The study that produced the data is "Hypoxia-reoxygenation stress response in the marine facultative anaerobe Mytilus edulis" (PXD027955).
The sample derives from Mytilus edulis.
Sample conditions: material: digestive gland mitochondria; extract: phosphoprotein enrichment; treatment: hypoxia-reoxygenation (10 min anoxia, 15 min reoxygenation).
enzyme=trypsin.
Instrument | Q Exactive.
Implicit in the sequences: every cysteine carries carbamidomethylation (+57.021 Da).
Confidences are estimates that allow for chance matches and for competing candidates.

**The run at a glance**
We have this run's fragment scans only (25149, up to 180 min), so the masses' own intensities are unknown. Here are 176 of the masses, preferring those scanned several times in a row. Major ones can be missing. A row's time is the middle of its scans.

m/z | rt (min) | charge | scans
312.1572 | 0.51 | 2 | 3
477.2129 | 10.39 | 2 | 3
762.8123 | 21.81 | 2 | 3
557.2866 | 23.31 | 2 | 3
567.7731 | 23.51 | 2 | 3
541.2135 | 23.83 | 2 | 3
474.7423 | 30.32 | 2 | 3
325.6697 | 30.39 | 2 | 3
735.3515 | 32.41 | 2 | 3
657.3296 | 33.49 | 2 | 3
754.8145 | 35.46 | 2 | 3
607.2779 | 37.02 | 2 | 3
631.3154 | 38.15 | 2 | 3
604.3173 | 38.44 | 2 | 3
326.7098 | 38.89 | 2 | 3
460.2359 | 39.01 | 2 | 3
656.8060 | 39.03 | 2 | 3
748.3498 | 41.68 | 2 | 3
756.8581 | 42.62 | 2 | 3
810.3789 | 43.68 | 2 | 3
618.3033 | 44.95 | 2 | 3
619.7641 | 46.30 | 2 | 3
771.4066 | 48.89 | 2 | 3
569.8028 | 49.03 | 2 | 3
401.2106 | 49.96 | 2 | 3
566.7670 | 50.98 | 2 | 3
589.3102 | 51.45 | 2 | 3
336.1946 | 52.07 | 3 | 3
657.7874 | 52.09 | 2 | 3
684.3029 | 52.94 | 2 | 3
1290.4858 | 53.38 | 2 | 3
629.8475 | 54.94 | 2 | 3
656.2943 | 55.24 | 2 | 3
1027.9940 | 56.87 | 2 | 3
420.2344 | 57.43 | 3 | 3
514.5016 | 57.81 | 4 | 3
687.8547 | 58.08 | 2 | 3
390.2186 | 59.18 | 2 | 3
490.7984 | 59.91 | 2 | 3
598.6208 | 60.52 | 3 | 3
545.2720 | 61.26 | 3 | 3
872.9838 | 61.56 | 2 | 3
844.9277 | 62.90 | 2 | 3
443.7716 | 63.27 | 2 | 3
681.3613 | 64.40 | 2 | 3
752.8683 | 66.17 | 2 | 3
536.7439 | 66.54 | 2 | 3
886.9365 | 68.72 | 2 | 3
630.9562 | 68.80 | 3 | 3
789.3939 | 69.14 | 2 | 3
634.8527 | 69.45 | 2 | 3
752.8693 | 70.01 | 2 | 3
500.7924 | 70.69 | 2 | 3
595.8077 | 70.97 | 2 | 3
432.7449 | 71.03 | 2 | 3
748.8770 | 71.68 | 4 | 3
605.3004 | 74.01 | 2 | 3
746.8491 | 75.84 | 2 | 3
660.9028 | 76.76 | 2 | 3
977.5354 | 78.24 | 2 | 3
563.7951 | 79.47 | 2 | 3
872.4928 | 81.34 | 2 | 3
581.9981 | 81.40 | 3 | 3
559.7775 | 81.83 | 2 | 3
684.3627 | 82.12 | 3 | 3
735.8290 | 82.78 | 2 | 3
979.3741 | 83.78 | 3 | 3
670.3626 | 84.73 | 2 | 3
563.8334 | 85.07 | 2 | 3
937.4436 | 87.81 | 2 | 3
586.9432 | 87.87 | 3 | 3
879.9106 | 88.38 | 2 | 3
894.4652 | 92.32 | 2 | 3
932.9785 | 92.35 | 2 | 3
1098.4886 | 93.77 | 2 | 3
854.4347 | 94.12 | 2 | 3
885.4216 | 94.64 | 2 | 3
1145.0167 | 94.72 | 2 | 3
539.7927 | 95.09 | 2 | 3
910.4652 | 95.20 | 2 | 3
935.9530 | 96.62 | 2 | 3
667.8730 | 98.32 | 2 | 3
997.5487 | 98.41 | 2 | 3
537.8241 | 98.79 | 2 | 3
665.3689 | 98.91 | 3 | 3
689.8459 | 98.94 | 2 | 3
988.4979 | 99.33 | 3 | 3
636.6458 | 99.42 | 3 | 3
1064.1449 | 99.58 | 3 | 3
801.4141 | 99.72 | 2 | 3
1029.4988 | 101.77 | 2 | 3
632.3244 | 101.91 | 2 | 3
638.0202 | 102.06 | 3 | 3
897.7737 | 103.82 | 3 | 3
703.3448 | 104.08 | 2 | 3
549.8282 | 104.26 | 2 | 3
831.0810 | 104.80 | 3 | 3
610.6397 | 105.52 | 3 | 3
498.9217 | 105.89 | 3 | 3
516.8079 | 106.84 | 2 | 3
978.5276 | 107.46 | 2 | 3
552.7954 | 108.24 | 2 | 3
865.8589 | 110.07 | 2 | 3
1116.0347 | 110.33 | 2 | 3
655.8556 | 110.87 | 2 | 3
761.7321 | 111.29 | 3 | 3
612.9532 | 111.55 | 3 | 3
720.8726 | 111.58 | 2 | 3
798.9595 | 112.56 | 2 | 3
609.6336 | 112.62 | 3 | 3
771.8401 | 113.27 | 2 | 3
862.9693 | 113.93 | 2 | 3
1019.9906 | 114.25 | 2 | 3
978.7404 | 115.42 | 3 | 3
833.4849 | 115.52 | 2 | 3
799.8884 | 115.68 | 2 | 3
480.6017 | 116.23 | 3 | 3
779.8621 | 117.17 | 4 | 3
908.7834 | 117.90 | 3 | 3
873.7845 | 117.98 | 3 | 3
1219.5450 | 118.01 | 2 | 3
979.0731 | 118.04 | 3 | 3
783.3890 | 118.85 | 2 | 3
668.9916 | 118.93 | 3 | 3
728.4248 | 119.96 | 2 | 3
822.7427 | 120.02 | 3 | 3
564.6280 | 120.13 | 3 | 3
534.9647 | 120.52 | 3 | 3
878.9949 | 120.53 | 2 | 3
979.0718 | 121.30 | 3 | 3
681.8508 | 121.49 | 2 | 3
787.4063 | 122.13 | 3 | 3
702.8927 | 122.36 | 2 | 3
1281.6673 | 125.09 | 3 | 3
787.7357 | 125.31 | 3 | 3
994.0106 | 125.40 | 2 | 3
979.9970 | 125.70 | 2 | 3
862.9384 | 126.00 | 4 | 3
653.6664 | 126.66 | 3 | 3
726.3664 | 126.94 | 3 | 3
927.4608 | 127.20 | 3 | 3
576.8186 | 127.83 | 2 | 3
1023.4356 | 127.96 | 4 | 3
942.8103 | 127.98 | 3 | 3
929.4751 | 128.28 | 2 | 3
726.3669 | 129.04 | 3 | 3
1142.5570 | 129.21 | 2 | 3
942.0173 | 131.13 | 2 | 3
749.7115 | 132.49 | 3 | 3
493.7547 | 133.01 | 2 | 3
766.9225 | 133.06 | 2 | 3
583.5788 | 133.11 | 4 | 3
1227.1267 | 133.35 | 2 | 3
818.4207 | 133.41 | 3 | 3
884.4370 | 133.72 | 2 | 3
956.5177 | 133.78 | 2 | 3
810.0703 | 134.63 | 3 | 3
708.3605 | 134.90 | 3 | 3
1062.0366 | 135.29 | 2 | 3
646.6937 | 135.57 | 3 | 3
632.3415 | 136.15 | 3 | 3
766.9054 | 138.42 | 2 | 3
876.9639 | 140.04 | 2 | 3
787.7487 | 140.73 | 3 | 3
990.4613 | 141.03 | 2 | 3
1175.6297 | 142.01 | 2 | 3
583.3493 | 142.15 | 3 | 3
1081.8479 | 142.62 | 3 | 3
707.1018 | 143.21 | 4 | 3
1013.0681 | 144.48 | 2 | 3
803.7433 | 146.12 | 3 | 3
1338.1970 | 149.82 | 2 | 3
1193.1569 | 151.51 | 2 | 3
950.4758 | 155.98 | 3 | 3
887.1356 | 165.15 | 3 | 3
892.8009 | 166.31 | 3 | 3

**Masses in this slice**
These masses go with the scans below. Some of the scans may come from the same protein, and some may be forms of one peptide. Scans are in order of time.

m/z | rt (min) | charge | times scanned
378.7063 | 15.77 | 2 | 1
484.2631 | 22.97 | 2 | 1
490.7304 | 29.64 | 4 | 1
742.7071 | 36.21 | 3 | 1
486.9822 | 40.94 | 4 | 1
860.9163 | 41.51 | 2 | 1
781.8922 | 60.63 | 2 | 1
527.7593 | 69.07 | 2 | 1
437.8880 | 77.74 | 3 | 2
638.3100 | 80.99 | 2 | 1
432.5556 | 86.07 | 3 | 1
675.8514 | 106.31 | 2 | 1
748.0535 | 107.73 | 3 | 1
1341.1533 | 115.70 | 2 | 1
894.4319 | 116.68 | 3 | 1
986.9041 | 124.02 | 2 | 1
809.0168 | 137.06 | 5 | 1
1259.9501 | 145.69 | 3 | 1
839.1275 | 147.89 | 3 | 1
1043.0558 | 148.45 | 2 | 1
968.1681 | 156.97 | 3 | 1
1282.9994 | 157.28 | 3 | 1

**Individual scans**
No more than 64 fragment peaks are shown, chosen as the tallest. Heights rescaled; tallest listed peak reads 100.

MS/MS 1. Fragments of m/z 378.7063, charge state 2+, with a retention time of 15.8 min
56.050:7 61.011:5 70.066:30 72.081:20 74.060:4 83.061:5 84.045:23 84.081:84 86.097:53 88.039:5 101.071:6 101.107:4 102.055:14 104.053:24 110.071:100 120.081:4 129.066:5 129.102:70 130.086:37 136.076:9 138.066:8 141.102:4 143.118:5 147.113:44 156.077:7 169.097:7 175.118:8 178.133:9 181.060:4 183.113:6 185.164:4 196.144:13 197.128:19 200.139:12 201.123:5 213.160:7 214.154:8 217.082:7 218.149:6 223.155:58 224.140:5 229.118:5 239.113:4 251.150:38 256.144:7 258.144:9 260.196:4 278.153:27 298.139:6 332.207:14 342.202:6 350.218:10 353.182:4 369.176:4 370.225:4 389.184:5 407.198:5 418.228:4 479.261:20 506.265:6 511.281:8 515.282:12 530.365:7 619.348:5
Ion assignments: no ion series assigned
Top hit: not identified

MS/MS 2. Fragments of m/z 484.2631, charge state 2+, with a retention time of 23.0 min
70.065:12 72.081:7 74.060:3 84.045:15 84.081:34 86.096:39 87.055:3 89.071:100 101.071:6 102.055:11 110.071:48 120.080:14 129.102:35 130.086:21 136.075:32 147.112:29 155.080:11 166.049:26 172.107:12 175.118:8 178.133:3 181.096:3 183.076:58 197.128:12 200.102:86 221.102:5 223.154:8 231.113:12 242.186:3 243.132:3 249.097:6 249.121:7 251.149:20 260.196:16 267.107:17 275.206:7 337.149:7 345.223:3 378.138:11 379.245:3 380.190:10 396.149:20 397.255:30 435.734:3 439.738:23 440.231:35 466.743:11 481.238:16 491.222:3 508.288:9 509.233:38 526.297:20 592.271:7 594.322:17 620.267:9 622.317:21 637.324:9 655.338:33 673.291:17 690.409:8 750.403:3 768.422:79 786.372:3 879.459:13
Ion assignments: 84.045 -> imm. E-18; 84.081 -> imm. K-17; 86.096 -> imm. L/I; 101.071 -> imm. Q; 102.055 -> imm. E; 110.071 -> imm. H; 129.102 -> y_1-18; 130.086 -> y_1-17; 147.112 -> y_1; 172.107 -> a_2; 183.076 -> b_2-17; 200.102 -> b_2; 223.154 -> internal HL-28; 242.186 -> y_2-18; 243.132 -> internal LE; 249.097 -> internal EH-18; 251.149 -> internal HL; 260.196 -> y_2; 267.107 -> internal EH; 378.138 -> internal EEH-18; 379.245 -> y_3-18; 380.190 -> internal EHL; 396.149 -> internal EEH; 397.255 -> y_3; 439.738 -> y_7-18(2+); 440.231 -> y_7-17(2+); 508.288 -> y_4-18; 509.233 -> internal LEEH; 526.297 -> y_4; 637.324 -> y_5-18; 655.338 -> y_5; 768.422 -> y_6; 879.459 -> y_7-17
Top hit: AQLEEHLK [99%]
Source protein: fatty acid amide hydrolase (MEDL_43801, A0A8S3TKX3)

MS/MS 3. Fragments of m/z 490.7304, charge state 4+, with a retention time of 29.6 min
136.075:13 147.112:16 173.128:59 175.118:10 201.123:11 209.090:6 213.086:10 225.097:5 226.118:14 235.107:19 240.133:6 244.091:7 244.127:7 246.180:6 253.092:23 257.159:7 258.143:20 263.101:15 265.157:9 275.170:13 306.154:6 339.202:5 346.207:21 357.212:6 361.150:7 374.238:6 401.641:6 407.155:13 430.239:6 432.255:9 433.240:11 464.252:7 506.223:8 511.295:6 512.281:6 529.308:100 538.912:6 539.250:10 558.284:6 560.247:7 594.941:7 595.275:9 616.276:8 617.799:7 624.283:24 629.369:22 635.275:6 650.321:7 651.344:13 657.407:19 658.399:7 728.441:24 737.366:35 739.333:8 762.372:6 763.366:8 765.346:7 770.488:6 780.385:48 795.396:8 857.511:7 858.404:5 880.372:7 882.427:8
Ion assignments: 175.118 -> y_1; 240.133 -> internal TVG-18; 258.143 -> internal TVG; 265.157 -> y_5(2+); 306.154 -> internal PAH; 361.150 -> internal CSL; 432.255 -> y_4; 511.295 -> y_5-18; 512.281 -> y_5-17; 529.308 -> y_5; 560.247 -> y_14(3+); 616.276 -> y_16(3+); 617.799 -> y_11(2+); 657.407 -> y_6; 770.488 -> y_7; 857.511 -> y_8
Top hit: IPAHM[+15.9949]CGCCSLKPTVGR [99%]
Source protein: fatty acid amide hydrolase (MEDL_43801, A0A8S3TKX3)

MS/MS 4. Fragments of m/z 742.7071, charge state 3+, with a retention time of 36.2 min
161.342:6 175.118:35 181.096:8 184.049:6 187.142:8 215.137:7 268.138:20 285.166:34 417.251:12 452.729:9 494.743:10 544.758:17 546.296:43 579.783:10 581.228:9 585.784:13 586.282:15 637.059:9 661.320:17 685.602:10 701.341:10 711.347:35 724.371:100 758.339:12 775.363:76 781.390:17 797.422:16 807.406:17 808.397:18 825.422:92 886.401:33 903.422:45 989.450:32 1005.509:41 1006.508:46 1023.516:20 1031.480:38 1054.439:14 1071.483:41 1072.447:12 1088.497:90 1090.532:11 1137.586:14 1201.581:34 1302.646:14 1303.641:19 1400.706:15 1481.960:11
Ion assignments: 175.118 -> y_1; 187.142 -> internal TL-28; 215.137 -> internal TL; 268.138 -> b_2-17; 285.166 -> b_2; 417.251 -> y_3; 452.729 -> b_9-18(2+); 544.758 -> y_9(2+); 546.296 -> y_4; 661.320 -> y_5; 724.371 -> b_7; 758.339 -> y_6-17; 775.363 -> y_6; 797.422 -> a_8; 807.406 -> b_8-18; 808.397 -> y_14(2+); 825.422 -> b_8; 886.401 -> y_7-17; 903.422 -> y_7; 1005.509 -> b_10-18; 1006.508 -> b_10-17; 1023.516 -> b_10; 1031.480 -> y_8; 1071.483 -> y_9-17; 1088.497 -> y_9; 1201.581 -> y_10; 1302.646 -> y_11; 1303.641 -> y_11 isotope
Top hit: QRPIGGDTPTLGQQNDENKR picked at isotope +2 [99%]
Source protein: Dystrophin, isoforms A/C/F/G/H,Dystrophin-related protein 2,Utrophin,Dystrophin,Dystrophin, isoform E,Dystrophin, isoform B,Dystrophin, isoform D (MEDL_12106, A0A8S3QP07)

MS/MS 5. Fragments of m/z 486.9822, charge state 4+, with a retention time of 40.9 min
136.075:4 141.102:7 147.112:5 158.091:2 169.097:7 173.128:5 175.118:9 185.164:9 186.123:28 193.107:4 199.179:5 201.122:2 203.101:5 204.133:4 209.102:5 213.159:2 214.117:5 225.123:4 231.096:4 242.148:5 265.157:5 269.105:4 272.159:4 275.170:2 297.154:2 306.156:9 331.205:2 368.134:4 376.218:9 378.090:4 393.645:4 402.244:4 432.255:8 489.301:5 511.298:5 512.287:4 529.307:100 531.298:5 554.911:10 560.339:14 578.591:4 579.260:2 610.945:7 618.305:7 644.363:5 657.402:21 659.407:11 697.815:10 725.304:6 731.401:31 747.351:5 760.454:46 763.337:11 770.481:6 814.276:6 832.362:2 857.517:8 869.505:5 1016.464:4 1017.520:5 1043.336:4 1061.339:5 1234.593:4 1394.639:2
Ion assignments: 141.102 -> internal PA-28; 158.091 -> y_1-17; 169.097 -> internal PA; 173.128 -> internal SL-28; 175.118 -> y_1; 201.122 -> internal SL; 209.102 -> internal AH; 265.157 -> y_5(2+); 269.105 -> internal HM; 306.156 -> internal PAH; 331.205 -> y_3; 378.090 -> internal CGC; 432.255 -> y_4; 511.298 -> y_5-18; 512.287 -> y_5-17; 529.307 -> y_5; 554.911 -> y_14(3+); 578.591 -> y_15(3+); 610.945 -> y_16(3+); 657.402 -> y_6; 697.815 -> y_12(2+); 763.337 -> y_13(2+); 770.481 -> y_7; 857.517 -> y_8; 1234.593 -> y_11; 1394.639 -> y_12
Top hit: IPAHMCGCCSLKPTVGR picked at isotope +1 [99%]
Source protein: fatty acid amide hydrolase (MEDL_43801, A0A8S3TKX3)

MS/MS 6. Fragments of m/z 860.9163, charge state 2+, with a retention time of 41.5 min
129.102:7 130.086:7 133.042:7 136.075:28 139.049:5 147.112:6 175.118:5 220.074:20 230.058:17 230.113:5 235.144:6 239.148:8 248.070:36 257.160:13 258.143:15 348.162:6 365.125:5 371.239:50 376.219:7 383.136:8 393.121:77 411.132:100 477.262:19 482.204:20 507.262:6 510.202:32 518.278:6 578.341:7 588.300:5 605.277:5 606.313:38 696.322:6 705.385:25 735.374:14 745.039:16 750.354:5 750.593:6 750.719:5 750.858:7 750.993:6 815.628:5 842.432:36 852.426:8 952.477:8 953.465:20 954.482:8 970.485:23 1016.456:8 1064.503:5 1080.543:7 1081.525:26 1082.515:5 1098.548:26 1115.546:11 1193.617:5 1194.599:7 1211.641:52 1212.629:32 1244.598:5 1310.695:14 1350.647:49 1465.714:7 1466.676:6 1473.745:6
Ion assignments: no ion series assigned
Top hit: none found

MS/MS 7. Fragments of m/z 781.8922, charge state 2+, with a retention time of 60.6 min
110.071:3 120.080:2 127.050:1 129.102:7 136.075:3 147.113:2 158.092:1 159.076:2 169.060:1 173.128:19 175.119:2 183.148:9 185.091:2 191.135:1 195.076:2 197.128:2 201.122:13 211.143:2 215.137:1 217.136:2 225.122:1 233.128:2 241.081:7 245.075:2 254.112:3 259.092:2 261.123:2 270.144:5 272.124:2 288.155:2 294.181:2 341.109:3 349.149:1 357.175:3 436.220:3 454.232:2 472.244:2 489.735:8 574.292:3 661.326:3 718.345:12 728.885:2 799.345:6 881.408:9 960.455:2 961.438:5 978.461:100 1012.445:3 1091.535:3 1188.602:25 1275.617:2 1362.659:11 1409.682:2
Ion assignments: 136.075 -> imm. Y; 158.092 -> y_1-17; 173.128 -> a_2; 175.119 -> y_1; 183.148 -> internal PI-28; 185.091 -> internal SP; 201.122 -> b_2; 211.143 -> internal PI; 233.128 -> internal PY-28; 254.112 -> internal SSP-18; 261.123 -> internal PY; 270.144 -> b_3-18; 272.124 -> internal SSP; 288.155 -> b_3; 357.175 -> b_4-18; 454.232 -> b_5-18; 472.244 -> b_5; 489.735 -> y_9(2+); 574.292 -> y_5; 661.326 -> y_6; 718.345 -> y_7; 881.408 -> y_8; 960.455 -> y_9-18; 961.438 -> y_9-17; 978.461 -> y_9; 1091.535 -> y_10; 1188.602 -> y_11; 1362.659 -> y_13
Top hit: TVSSPIPYGSPNTSR [90%]

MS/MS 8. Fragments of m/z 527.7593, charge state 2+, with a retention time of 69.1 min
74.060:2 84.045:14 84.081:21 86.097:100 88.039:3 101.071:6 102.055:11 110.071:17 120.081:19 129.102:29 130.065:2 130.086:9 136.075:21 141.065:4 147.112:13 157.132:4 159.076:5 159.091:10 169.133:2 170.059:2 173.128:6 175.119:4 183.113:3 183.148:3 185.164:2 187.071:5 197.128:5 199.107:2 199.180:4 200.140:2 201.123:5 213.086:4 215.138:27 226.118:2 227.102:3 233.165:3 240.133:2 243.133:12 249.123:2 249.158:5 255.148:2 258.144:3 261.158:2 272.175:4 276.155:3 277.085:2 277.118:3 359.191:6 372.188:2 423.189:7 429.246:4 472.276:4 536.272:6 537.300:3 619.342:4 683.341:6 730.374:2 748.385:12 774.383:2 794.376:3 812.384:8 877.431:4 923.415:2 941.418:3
Ion assignments: 84.045 -> imm. E-18; 84.081 -> imm. K-17; 86.097 -> imm. L/I; 102.055 -> imm. E; 120.081 -> imm. F; 129.102 -> y_1-18; 130.086 -> y_1-17; 147.112 -> y_1; 215.138 -> a_2; 233.165 -> internal FL-28; 243.133 -> b_2; 249.123 -> internal EF-28; 258.144 -> y_2-18; 261.158 -> internal FL; 276.155 -> y_2; 277.085 -> internal M[+15.9949]E; 277.118 -> internal EF; 359.191 -> y_3-64; 423.189 -> y_3; 472.276 -> y_4-64; 536.272 -> y_4; 619.342 -> y_5-64; 683.341 -> y_5; 748.385 -> y_6-64; 794.376 -> y_6-18; 812.384 -> y_6; 877.431 -> y_7-64; 923.415 -> y_7-18; 941.418 -> y_7
Top hit: LEEFLM[+15.9949]EK [99%]
Source protein: fatty acid amide hydrolase (MEDL_43801, A0A8S3TKX3)

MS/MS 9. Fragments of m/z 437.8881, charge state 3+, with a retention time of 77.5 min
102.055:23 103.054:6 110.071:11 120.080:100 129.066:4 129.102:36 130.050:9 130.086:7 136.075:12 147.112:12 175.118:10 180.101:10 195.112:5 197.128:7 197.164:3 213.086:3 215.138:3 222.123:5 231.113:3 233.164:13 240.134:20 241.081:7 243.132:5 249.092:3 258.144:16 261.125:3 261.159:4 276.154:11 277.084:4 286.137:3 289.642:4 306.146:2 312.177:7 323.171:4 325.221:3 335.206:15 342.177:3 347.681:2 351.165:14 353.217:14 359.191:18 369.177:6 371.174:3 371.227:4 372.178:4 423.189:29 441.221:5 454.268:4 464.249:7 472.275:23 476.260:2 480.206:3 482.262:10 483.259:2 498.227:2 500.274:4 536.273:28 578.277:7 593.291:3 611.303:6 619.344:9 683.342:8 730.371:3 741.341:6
Relative to scan 8, this peptide measures about 257.14 Da heavier. Recurring here: scan 8's y_1, y_2, y_3, y_4 and y_5. Shifted by that mass: that scan's b_2 to 500.274 (b_4 here).
Ion assignments: 102.055 -> a_1; 120.080 -> imm. F; 129.102 -> y_1-18; 130.086 -> y_1-17; 147.112 -> y_1; 215.138 -> internal LE-28; 233.164 -> internal FL-28; 240.134 -> b_2-18; 243.132 -> internal LE; 249.092 -> internal M[+15.9949]E-28; 258.144 -> b_2; 261.125 -> internal LM[+15.9949]; 261.159 -> internal FL; 276.154 -> y_2; 277.084 -> internal M[+15.9949]E; 342.177 -> y_5(2+); 353.217 -> b_3-18; 359.191 -> y_3-64; 371.227 -> b_3; 372.178 -> internal LEE; 423.189 -> y_3; 472.275 -> a_4; 482.262 -> b_4-18; 500.274 -> b_4; 536.273 -> y_4; 611.303 -> b_5-18; 619.344 -> y_5-64; 683.342 -> y_5
Top hit: EKLEEFLM[+15.9949]EK [99%]
Source protein: fatty acid amide hydrolase (MEDL_43801, A0A8S3TKX3)

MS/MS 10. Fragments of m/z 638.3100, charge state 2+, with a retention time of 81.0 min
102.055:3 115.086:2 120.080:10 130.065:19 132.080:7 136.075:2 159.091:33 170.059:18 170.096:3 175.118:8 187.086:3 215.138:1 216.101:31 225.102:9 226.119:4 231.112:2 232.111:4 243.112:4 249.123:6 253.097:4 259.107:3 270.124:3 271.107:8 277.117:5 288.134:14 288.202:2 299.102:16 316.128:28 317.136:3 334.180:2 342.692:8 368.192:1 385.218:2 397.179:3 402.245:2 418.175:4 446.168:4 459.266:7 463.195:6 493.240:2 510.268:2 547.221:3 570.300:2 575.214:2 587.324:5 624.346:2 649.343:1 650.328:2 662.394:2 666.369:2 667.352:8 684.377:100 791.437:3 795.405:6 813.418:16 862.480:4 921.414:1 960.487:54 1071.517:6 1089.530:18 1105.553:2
Ion assignments: 102.055 -> imm. E; 120.080 -> imm. F; 159.091 -> imm. W; 175.118 -> y_1; 226.119 -> internal PQ; 249.123 -> internal EF-28; 259.107 -> internal EF-18; 277.117 -> internal EF; 288.134 -> a_2; 288.202 -> y_2; 316.128 -> b_2; 334.180 -> y_6-17(2+); 342.692 -> y_6(2+); 385.218 -> y_3-17; 397.179 -> internal PQGN; 402.245 -> y_3; 459.266 -> y_4; 463.195 -> b_3; 510.268 -> internal PQGNI; 570.300 -> y_5-17; 587.324 -> y_5; 667.352 -> y_6-17; 684.377 -> y_6; 795.405 -> y_7-18; 813.418 -> y_7; 960.487 -> y_8; 1071.517 -> y_9-18; 1089.530 -> y_9
Top hit: WEFEPQGNIR [99%]
Source protein: H(+)-transporting two-sector ATPase (MEDL_28798, A0A8S3S9G9)

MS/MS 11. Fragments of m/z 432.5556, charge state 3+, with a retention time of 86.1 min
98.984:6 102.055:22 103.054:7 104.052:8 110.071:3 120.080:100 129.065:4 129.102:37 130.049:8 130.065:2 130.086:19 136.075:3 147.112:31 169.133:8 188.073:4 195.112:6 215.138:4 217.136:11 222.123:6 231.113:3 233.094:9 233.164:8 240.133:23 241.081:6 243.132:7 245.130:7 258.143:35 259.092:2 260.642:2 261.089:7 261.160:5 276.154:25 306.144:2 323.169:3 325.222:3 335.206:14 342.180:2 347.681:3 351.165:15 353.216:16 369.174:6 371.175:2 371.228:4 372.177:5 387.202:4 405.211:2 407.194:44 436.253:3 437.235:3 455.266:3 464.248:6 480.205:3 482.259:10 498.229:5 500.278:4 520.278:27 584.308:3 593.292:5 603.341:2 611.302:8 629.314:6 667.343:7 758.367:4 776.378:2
Relative to scan 9, this peptide measures about 16.00 Da lighter. Shared peaks include scan 9's b_2, b_3, y_1 and y_2. Shifted by that mass: that scan's y_3 to 407.194, y_4 to 520.278, y_5 to 667.343.
Ion assignments: 102.055 -> a_1; 104.052 -> imm. M; 120.080 -> imm. F; 129.102 -> y_1-18; 130.086 -> y_1-17; 147.112 -> y_1; 215.138 -> internal LE-28; 217.136 -> internal LM-28; 233.094 -> internal ME-28; 233.164 -> internal FL-28; 240.133 -> b_2-18; 241.081 -> internal EE-18; 243.132 -> internal LE; 245.130 -> internal LM; 258.143 -> b_2; 259.092 -> internal EE; 260.642 -> y_4(2+); 261.089 -> internal ME; 261.160 -> internal FL; 276.154 -> y_2; 353.216 -> b_3-18; 371.228 -> b_3; 372.177 -> internal LEE; 407.194 -> y_3; 482.259 -> b_4-18; 520.278 -> y_4; 611.302 -> b_5-18; 629.314 -> b_5; 667.343 -> y_5; 758.367 -> b_6-18; 776.378 -> b_6
Top hit: EKLEEFLMEK [99%]
Source protein: fatty acid amide hydrolase (MEDL_43801, A0A8S3TKX3)

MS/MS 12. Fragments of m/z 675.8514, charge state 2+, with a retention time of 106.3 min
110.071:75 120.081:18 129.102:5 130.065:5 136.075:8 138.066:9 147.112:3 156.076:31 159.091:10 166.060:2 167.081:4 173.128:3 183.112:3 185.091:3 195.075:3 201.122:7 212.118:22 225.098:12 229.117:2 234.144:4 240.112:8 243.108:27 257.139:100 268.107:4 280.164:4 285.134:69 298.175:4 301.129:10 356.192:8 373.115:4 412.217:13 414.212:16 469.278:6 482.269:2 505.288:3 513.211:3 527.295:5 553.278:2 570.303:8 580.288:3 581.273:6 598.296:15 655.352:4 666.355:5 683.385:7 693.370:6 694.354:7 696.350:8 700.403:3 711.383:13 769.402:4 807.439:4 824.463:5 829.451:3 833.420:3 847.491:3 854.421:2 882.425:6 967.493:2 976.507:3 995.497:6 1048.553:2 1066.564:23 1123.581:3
Ion assignments: 110.071 -> imm. H; 120.081 -> imm. F; 138.066 -> y_1-18; 156.076 -> y_1; 159.091 -> imm. W; 167.081 -> internal PS-18; 173.128 -> internal SI-28; 183.112 -> internal SI-18; 185.091 -> internal PS; 201.122 -> internal SI; 225.098 -> y_2-18; 243.108 -> y_2; 257.139 -> a_2; 280.164 -> internal PSI-18; 285.134 -> b_2; 298.175 -> internal PSI; 301.129 -> internal NW; 356.192 -> y_3; 412.217 -> internal PSIN; 414.212 -> internal INW; 469.278 -> y_4; 527.295 -> internal INWL; 598.296 -> internal PSINW; 655.352 -> y_5; 696.350 -> b_6; 711.383 -> internal PSINWL; 769.402 -> y_6; 882.425 -> b_7; 995.497 -> b_8; 1048.553 -> y_9-18; 1066.564 -> y_9
Top hit: HFPSINWLISH [99%]
Source protein: H(+)-transporting two-sector ATPase (MEDL_28798, A0A8S3S9G9)

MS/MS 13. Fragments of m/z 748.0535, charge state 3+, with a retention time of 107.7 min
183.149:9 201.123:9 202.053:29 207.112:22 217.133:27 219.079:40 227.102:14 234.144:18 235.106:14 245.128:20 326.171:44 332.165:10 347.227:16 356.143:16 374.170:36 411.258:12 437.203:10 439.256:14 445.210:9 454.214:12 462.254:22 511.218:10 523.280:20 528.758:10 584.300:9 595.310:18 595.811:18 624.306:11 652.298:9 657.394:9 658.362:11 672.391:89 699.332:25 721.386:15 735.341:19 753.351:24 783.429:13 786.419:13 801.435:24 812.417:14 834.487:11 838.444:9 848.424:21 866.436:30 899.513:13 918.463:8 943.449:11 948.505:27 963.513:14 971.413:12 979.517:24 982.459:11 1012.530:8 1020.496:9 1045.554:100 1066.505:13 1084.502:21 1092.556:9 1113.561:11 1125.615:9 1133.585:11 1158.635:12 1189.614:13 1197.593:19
Ion assignments: no ion series assigned
Top hit: none found

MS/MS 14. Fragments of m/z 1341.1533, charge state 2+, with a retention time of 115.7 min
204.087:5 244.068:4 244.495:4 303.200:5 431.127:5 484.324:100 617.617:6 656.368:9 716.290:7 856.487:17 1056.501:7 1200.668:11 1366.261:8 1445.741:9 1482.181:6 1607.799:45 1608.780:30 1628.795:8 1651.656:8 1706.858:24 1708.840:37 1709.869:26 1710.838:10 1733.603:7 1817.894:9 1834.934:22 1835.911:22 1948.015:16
Ion assignments: 484.324 -> y_4; 656.368 -> y_6; 716.290 -> b_7-18; 856.487 -> y_8; 1056.501 -> b_10-18; 1200.668 -> y_12; 1607.799 -> y_15; 1706.858 -> y_16; 1817.894 -> y_17-17; 1834.934 -> y_17; 1948.015 -> y_18
Top hit: LEGDM[+15.9949]ATIQVYEDTSGVTVGDPVLR [90%]
Source protein: H(+)-transporting two-sector ATPase (MEDL_28798, A0A8S3S9G9)

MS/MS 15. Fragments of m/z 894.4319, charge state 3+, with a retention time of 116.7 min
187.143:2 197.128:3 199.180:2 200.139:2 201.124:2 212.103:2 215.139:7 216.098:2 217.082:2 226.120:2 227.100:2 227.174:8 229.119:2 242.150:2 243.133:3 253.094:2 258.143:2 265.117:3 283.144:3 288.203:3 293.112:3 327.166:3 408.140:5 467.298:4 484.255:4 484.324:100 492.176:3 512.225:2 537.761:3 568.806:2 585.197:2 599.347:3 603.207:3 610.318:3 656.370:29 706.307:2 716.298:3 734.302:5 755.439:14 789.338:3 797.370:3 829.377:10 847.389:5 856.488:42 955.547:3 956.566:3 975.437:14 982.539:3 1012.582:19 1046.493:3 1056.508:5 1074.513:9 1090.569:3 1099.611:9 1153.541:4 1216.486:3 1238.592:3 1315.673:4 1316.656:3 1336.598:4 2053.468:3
Same neutral mass as scan 14, in a different charge state. Shared peaks include scan 14's y_4, y_6 and y_8.
Ion assignments: 197.128 -> internal PV; 201.124 -> internal VT; 215.139 -> a_2; 217.082 -> internal DT; 242.150 -> internal IQ; 243.133 -> b_2; 258.143 -> internal GVT; 265.117 -> internal YE-28; 288.203 -> y_2; 293.112 -> internal YE; 408.140 -> internal YED; 467.298 -> y_4-17; 484.324 -> y_4; 599.347 -> y_5; 656.370 -> y_6; 706.307 -> a_7; 716.298 -> b_7-18; 734.302 -> b_7; 755.439 -> y_7; 829.377 -> b_8-18; 847.389 -> b_8; 856.488 -> y_8; 955.547 -> y_9; 975.437 -> b_9; 1012.582 -> y_10; 1056.508 -> b_10-18; 1074.513 -> b_10; 1099.611 -> y_11; 1315.673 -> y_13
Top hit: LEGDM[+15.9949]ATIQVYEDTSGVTVGDPVLR [90%]
Source protein: H(+)-transporting two-sector ATPase (MEDL_28798, A0A8S3S9G9)

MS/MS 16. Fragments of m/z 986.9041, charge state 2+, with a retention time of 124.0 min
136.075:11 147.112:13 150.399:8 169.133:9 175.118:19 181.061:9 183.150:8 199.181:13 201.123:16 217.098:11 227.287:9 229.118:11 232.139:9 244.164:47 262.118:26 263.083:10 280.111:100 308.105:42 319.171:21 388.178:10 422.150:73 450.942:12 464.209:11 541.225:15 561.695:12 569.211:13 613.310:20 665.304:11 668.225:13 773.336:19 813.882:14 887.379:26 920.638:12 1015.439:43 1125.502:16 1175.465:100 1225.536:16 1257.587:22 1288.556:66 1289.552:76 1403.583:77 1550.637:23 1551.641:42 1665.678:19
Ion assignments: 175.118 -> y_1; 201.123 -> internal DI-28; 229.118 -> internal DI; 232.139 -> y_2; 262.118 -> internal FN; 280.111 -> a_2; 308.105 -> b_2; 319.171 -> y_3; 422.150 -> b_3; 541.225 -> a_4; 569.211 -> b_4; 613.310 -> y_5; 773.336 -> y_6; 887.379 -> y_7; 1015.439 -> y_8; 1175.465 -> y_9; 1288.556 -> y_10; 1289.552 -> y_10 isotope; 1403.583 -> y_11; 1550.637 -> y_12; 1551.641 -> y_12 isotope
Top hit: CFNFDICQNCFFSGR picked at isotope +1 [99%]
Source protein: Dystrophin, isoforms A/C/F/G/H,Dystrophin-related protein 2,Utrophin,Dystrophin,Dystrophin, isoform E,Dystrophin, isoform B,Dystrophin, isoform D (MEDL_12106, A0A8S3QP07)

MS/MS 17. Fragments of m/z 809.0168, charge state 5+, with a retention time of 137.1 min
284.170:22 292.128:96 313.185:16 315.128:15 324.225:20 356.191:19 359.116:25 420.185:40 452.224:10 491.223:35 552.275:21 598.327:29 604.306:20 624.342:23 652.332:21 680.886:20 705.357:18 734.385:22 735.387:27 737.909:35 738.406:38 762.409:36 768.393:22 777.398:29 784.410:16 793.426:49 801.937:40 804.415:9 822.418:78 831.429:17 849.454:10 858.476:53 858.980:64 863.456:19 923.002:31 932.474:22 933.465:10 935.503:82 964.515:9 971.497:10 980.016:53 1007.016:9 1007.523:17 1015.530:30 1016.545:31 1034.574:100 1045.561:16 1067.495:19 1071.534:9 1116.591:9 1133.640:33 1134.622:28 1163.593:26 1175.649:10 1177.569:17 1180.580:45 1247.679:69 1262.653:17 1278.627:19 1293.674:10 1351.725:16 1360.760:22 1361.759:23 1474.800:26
Ion assignments: 284.170 -> y_2; 292.128 -> b_2; 313.185 -> internal QAI; 315.128 -> internal EAN; 356.191 -> internal LQN; 359.116 -> internal NDE; 420.185 -> b_3; 452.224 -> internal HTNV; 491.223 -> b_4; 598.327 -> y_5; 604.306 -> b_5; 624.342 -> y_11(2+); 680.886 -> y_12(2+); 705.357 -> b_6; 735.387 -> y_6; 737.909 -> y_13(2+); 738.406 -> y_13(2+) isotope; 768.393 -> b_14-18(2+); 777.398 -> b_14(2+); 793.426 -> y_14-17(2+); 801.937 -> y_14(2+); 804.415 -> y_7-18; 822.418 -> y_7; 858.476 -> y_15(2+); 858.980 -> y_15(2+) isotope; 923.002 -> y_16(2+); 932.474 -> b_17-18(2+); 935.503 -> y_8; 971.497 -> y_17-17(2+); 980.016 -> y_17(2+); 1007.016 -> y_18-17(2+); 1007.523 -> y_18-17(2+) isotope; 1015.530 -> y_18(2+); 1016.545 -> y_9-18; 1034.574 -> y_9; 1071.534 -> y_19-17(2+); 1133.640 -> y_10; 1247.679 -> y_11; 1278.627 -> y_23-18(2+); 1351.725 -> b_12; 1360.760 -> y_12; 1361.759 -> y_12 isotope; 1474.800 -> y_13
Top hit: YQQAITPIHSLVDSVNDEANELQNLNVVLSHTNVHK picked at isotope +1 [95%]
Source protein: Dystrophin, isoforms A/C/F/G/H,Dystrophin-related protein 2,Utrophin,Dystrophin,Dystrophin, isoform E,Dystrophin, isoform B,Dystrophin, isoform D (MEDL_12106, A0A8S3QP07)

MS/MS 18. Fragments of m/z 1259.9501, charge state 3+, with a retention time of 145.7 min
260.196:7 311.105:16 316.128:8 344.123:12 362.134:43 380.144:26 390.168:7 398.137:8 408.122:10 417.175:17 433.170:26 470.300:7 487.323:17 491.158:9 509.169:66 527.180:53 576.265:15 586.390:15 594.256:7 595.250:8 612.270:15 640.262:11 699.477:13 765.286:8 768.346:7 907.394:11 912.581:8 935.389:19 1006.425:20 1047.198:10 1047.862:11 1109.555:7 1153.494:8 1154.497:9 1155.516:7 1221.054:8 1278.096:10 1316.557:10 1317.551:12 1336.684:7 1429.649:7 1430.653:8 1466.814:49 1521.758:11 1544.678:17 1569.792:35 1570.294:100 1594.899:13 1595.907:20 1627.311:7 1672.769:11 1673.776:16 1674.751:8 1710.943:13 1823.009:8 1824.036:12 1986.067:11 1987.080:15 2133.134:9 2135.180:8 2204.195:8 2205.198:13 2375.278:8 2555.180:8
Ion assignments: 260.196 -> y_2; 362.134 -> b_3-18; 380.144 -> b_3; 398.137 -> internal SYM[+15.9949]; 433.170 -> internal PGYD; 470.300 -> y_4-17; 487.323 -> y_4; 509.169 -> b_4-18; 527.180 -> b_4; 576.265 -> b_5-64; 586.390 -> y_5; 612.270 -> a_5; 640.262 -> b_5; 699.477 -> y_6; 912.581 -> y_8; 1466.814 -> y_13; 1569.792 -> y_28(2+); 1570.294 -> y_28(2+) isotope; 1594.899 -> y_14; 1595.907 -> y_14 isotope; 1823.009 -> y_16; 1986.067 -> y_17; 1987.080 -> y_17 isotope; 2133.134 -> y_18; 2204.195 -> y_19; 2205.198 -> y_19 isotope
Top hit: ESYM[+15.9949]IPGYDCTAGLAFYLDKPAEQENVLVQVLK [90%]
Source protein: fatty acid amide hydrolase (MEDL_43801, A0A8S3TKX3)

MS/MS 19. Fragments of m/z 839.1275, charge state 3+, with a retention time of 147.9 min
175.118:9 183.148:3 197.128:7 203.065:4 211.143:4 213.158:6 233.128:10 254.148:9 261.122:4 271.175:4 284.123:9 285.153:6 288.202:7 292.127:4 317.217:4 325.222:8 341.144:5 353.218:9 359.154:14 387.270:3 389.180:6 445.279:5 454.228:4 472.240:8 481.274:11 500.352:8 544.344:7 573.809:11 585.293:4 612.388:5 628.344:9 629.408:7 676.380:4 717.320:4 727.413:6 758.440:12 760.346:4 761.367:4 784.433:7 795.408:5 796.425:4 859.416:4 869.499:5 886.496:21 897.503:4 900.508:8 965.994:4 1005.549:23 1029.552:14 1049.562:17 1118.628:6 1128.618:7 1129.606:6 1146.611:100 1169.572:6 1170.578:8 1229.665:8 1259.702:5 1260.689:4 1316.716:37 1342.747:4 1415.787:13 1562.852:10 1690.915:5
Ion assignments: 175.118 -> y_1; 183.148 -> internal LP-28; 197.128 -> internal PV; 203.065 -> b_2; 211.143 -> internal LP; 213.158 -> internal LV; 233.128 -> internal PY-28; 254.148 -> internal PVG; 261.122 -> internal PY; 271.175 -> y_2-17; 284.123 -> b_3-18; 285.153 -> internal GVQ; 288.202 -> y_2; 292.127 -> internal YQ; 341.144 -> b_4-18; 353.218 -> internal PVGV; 359.154 -> b_4; 387.270 -> y_3; 389.180 -> internal PYQ; 454.228 -> b_5-18; 472.240 -> b_5; 481.274 -> internal PVGVQ; 500.352 -> y_4; 573.809 -> y_9(2+); 628.344 -> internal PVGVQF; 758.440 -> y_6; 760.346 -> internal PYQEEL; 886.496 -> y_7; 1049.562 -> y_8; 1146.611 -> y_9; 1259.702 -> y_10; 1316.716 -> y_11; 1415.787 -> y_12; 1562.852 -> y_13; 1690.915 -> y_14
Top hit: DSVGLPVGVQFVGLPYQEELVLR picked at isotope +1 [99%]
Source protein: a variant or close relative of fatty acid amide hydrolase (MEDL_43801, A0A8S3TKX3)

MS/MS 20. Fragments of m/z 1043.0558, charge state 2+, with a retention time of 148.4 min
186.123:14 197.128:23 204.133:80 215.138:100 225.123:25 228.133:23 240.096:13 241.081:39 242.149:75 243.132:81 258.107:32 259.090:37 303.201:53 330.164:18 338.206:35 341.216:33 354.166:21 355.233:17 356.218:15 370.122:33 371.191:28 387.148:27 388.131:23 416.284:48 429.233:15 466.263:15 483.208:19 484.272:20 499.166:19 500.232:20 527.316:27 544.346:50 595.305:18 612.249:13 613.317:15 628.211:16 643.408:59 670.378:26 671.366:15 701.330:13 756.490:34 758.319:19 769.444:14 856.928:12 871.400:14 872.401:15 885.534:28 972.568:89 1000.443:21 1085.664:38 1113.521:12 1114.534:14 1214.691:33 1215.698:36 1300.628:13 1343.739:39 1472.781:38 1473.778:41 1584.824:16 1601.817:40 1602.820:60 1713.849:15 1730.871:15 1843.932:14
Ion assignments: 186.123 -> y_2-18; 204.133 -> y_2; 215.138 -> a_2; 225.123 -> b_2-18; 228.133 -> internal VQ; 240.096 -> internal QE-18; 241.081 -> internal EE-18; 242.149 -> internal LQ; 243.132 -> b_2; 258.107 -> internal QE; 259.090 -> internal EE; 303.201 -> y_3; 330.164 -> internal ELS; 338.206 -> b_3-18; 341.216 -> internal IVQ; 355.233 -> internal ILQ; 356.218 -> b_3; 370.122 -> internal EEE-18; 371.191 -> internal LQE; 387.148 -> internal QEE; 388.131 -> internal EEE; 416.284 -> y_4; 429.233 -> internal SEIV; 466.263 -> b_4-18; 484.272 -> b_4; 500.232 -> internal LQEE; 527.316 -> y_5-17; 544.346 -> y_5; 595.305 -> b_5-18; 613.317 -> b_5; 643.408 -> y_6; 756.490 -> y_7; 856.928 -> y_15-17(2+); 871.400 -> b_7; 872.401 -> b_7 isotope; 885.534 -> y_8; 972.568 -> y_9; 1000.443 -> b_8; 1085.664 -> y_10; 1113.521 -> b_9; 1114.534 -> b_9 isotope; 1214.691 -> y_11; 1215.698 -> y_11 isotope; 1343.739 -> y_12; 1472.781 -> y_13; 1473.778 -> y_13 isotope; 1601.817 -> y_14; 1602.820 -> y_14 isotope
Top hit: EILQEEEELSEIVQLVGK [99%]
Source protein: H(+)-transporting two-sector ATPase (MEDL_28798, A0A8S3S9G9)

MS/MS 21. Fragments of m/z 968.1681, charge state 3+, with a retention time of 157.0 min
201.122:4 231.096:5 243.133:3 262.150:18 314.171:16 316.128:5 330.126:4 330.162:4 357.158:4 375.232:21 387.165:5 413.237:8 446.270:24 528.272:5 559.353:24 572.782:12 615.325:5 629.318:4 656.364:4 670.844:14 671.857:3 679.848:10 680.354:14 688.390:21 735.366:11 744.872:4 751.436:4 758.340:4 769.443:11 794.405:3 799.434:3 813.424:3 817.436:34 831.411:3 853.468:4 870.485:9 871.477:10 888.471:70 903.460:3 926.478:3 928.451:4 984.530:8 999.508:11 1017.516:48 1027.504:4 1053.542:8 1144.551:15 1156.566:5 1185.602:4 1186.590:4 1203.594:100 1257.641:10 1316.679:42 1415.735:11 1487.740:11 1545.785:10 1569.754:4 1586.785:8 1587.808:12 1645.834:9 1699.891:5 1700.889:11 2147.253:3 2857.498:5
Ion assignments: 201.122 -> internal LS; 231.096 -> internal TE; 243.133 -> internal LE; 262.150 -> y_2; 314.171 -> b_3; 316.128 -> internal WE; 330.126 -> internal EAE; 330.162 -> internal TEV; 375.232 -> y_3; 387.165 -> internal WEA; 413.237 -> b_4; 446.270 -> y_4; 528.272 -> b_5; 559.353 -> y_5; 572.782 -> b_10(2+); 629.318 -> b_11(2+); 656.364 -> b_6; 670.844 -> b_12-18(2+); 679.848 -> b_12(2+); 680.354 -> b_12(2+) isotope; 688.390 -> y_6; 735.366 -> b_13-18(2+); 751.436 -> b_7-18; 769.443 -> b_7; 799.434 -> y_7-18; 817.436 -> y_7; 853.468 -> b_8-17; 870.485 -> b_8; 888.471 -> y_8; 984.530 -> b_9; 999.508 -> y_9-18; 1017.516 -> y_9; 1144.551 -> b_10; 1185.602 -> y_10-18; 1203.594 -> y_10; 1257.641 -> b_11; 1316.679 -> y_11; 1415.735 -> y_12; 1487.740 -> b_13; 1569.754 -> b_14-17; 1586.785 -> b_14; 1645.834 -> y_14; 1699.891 -> b_15
Top hit: ALEVDKLTNCITEVIWEAEEIALSR [99%]
Source protein: fatty acid amide hydrolase (MEDL_43801, A0A8S3TKX3)

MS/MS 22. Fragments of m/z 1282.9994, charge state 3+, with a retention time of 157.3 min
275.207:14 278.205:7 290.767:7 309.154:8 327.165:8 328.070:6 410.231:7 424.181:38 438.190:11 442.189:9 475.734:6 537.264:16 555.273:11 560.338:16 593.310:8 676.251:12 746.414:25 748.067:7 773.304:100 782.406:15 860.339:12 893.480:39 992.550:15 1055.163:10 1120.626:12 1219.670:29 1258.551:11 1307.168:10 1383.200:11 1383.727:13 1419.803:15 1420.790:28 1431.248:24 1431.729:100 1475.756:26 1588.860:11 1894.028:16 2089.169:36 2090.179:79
Ion assignments: 275.207 -> y_2; 309.154 -> internal PPGG; 424.181 -> internal PPGGD; 442.189 -> b_5-18; 555.273 -> b_6-18; 560.338 -> y_5; 746.414 -> y_6; 782.406 -> b_9-18; 893.480 -> y_7; 992.550 -> y_8; 1120.626 -> y_9; 1219.670 -> y_10; 1419.803 -> y_12; 1431.248 -> y_27(2+); 2089.169 -> y_19; 2090.179 -> y_19 isotope
Top hit: EGSVSIVGAVSPPGGDFSDPVTSATLSIVQVFWGLDKK [90%]
Source protein: H(+)-transporting two-sector ATPase (MEDL_28798, A0A8S3S9G9)

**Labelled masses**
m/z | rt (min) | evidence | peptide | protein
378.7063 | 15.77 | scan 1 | unknown | -
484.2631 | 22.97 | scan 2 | AQLEEHLK | fatty acid amide hydrolase (A0A8S3TKX3)
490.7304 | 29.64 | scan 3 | IPAHM[+15.9949]CGCCSLKPTVGR | fatty acid amide hydrolase (A0A8S3TKX3)
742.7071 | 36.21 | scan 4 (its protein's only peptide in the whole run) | QRPIGGDTPTLGQQNDENKR picked at isotope +2 | Dystrophin, isoforms A/C/F/G/H,Dystrophin-related protein 2,Utrophin,Dystrophin,Dystrophin, isoform E,Dystrophin, isoform B,Dystrophin, isoform D (A0A8S3QP07) (rests on one peptide)
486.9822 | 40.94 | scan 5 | IPAHMCGCCSLKPTVGR picked at isotope +1 | fatty acid amide hydrolase (A0A8S3TKX3)
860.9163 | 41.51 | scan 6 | unknown | -
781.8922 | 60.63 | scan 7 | TVSSPIPYGSPNTSR | -
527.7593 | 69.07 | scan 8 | LEEFLM[+15.9949]EK | fatty acid amide hydrolase (A0A8S3TKX3)
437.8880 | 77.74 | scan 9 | EKLEEFLM[+15.9949]EK | fatty acid amide hydrolase (A0A8S3TKX3)
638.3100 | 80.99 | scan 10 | WEFEPQGNIR | H(+)-transporting two-sector ATPase (A0A8S3S9G9)
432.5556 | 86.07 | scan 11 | EKLEEFLMEK | fatty acid amide hydrolase (A0A8S3TKX3)
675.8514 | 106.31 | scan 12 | HFPSINWLISH | H(+)-transporting two-sector ATPase (A0A8S3S9G9)
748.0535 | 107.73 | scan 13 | unknown | -
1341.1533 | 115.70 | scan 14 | LEGDM[+15.9949]ATIQVYEDTSGVTVGDPVLR | H(+)-transporting two-sector ATPase (A0A8S3S9G9)
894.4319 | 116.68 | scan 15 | LEGDM[+15.9949]ATIQVYEDTSGVTVGDPVLR | H(+)-transporting two-sector ATPase (A0A8S3S9G9)
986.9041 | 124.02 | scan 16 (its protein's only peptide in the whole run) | CFNFDICQNCFFSGR picked at isotope +1 | Dystrophin, isoforms A/C/F/G/H,Dystrophin-related protein 2,Utrophin,Dystrophin,Dystrophin, isoform E,Dystrophin, isoform B,Dystrophin, isoform D (A0A8S3QP07) (rests on one peptide)
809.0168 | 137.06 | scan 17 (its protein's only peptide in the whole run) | YQQAITPIHSLVDSVNDEANELQNLNVVLSHTNVHK picked at isotope +1 | Dystrophin, isoforms A/C/F/G/H,Dystrophin-related protein 2,Utrophin,Dystrophin,Dystrophin, isoform E,Dystrophin, isoform B,Dystrophin, isoform D (A0A8S3QP07) (rests on one peptide)
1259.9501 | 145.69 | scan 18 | ESYM[+15.9949]IPGYDCTAGLAFYLDKPAEQENVLVQVLK | fatty acid amide hydrolase (A0A8S3TKX3)
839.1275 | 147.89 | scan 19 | DSVGLPVGVQFVGLPYQEELVLR picked at isotope +1 | a variant or close relative of fatty acid amide hydrolase (A0A8S3TKX3)
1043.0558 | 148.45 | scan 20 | EILQEEEELSEIVQLVGK | H(+)-transporting two-sector ATPase (A0A8S3S9G9)
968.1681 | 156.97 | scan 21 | ALEVDKLTNCITEVIWEAEEIALSR | fatty acid amide hydrolase (A0A8S3TKX3)
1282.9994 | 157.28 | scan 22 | EGSVSIVGAVSPPGGDFSDPVTSATLSIVQVFWGLDKK | H(+)-transporting two-sector ATPase (A0A8S3S9G9)

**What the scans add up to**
- Scans 2, 3, 5, 8, 9, 11, 18, 19 and 21: 7 peptides of fatty acid amide hydrolase (MEDL_43801, A0A8S3TKX3) or of its close relatives.
- Scans 4, 16 and 17: 3 peptides of Dystrophin, isoforms A/C/F/G/H,Dystrophin-related protein 2,Utrophin,Dystrophin,Dystrophin, isoform E,Dystrophin, isoform B,Dystrophin, isoform D (MEDL_12106, A0A8S3QP07). These scans cover residues 108-127, 266-301 and 574-588 of its 930 residues.
- Scans 10, 12, 14, 15, 20 and 22: 5 peptides of H(+)-transporting two-sector ATPase (MEDL_28798, A0A8S3S9G9). These scans cover residues 63-87, 139-148, 339-376, 382-392 and 419-436 of its 466 residues.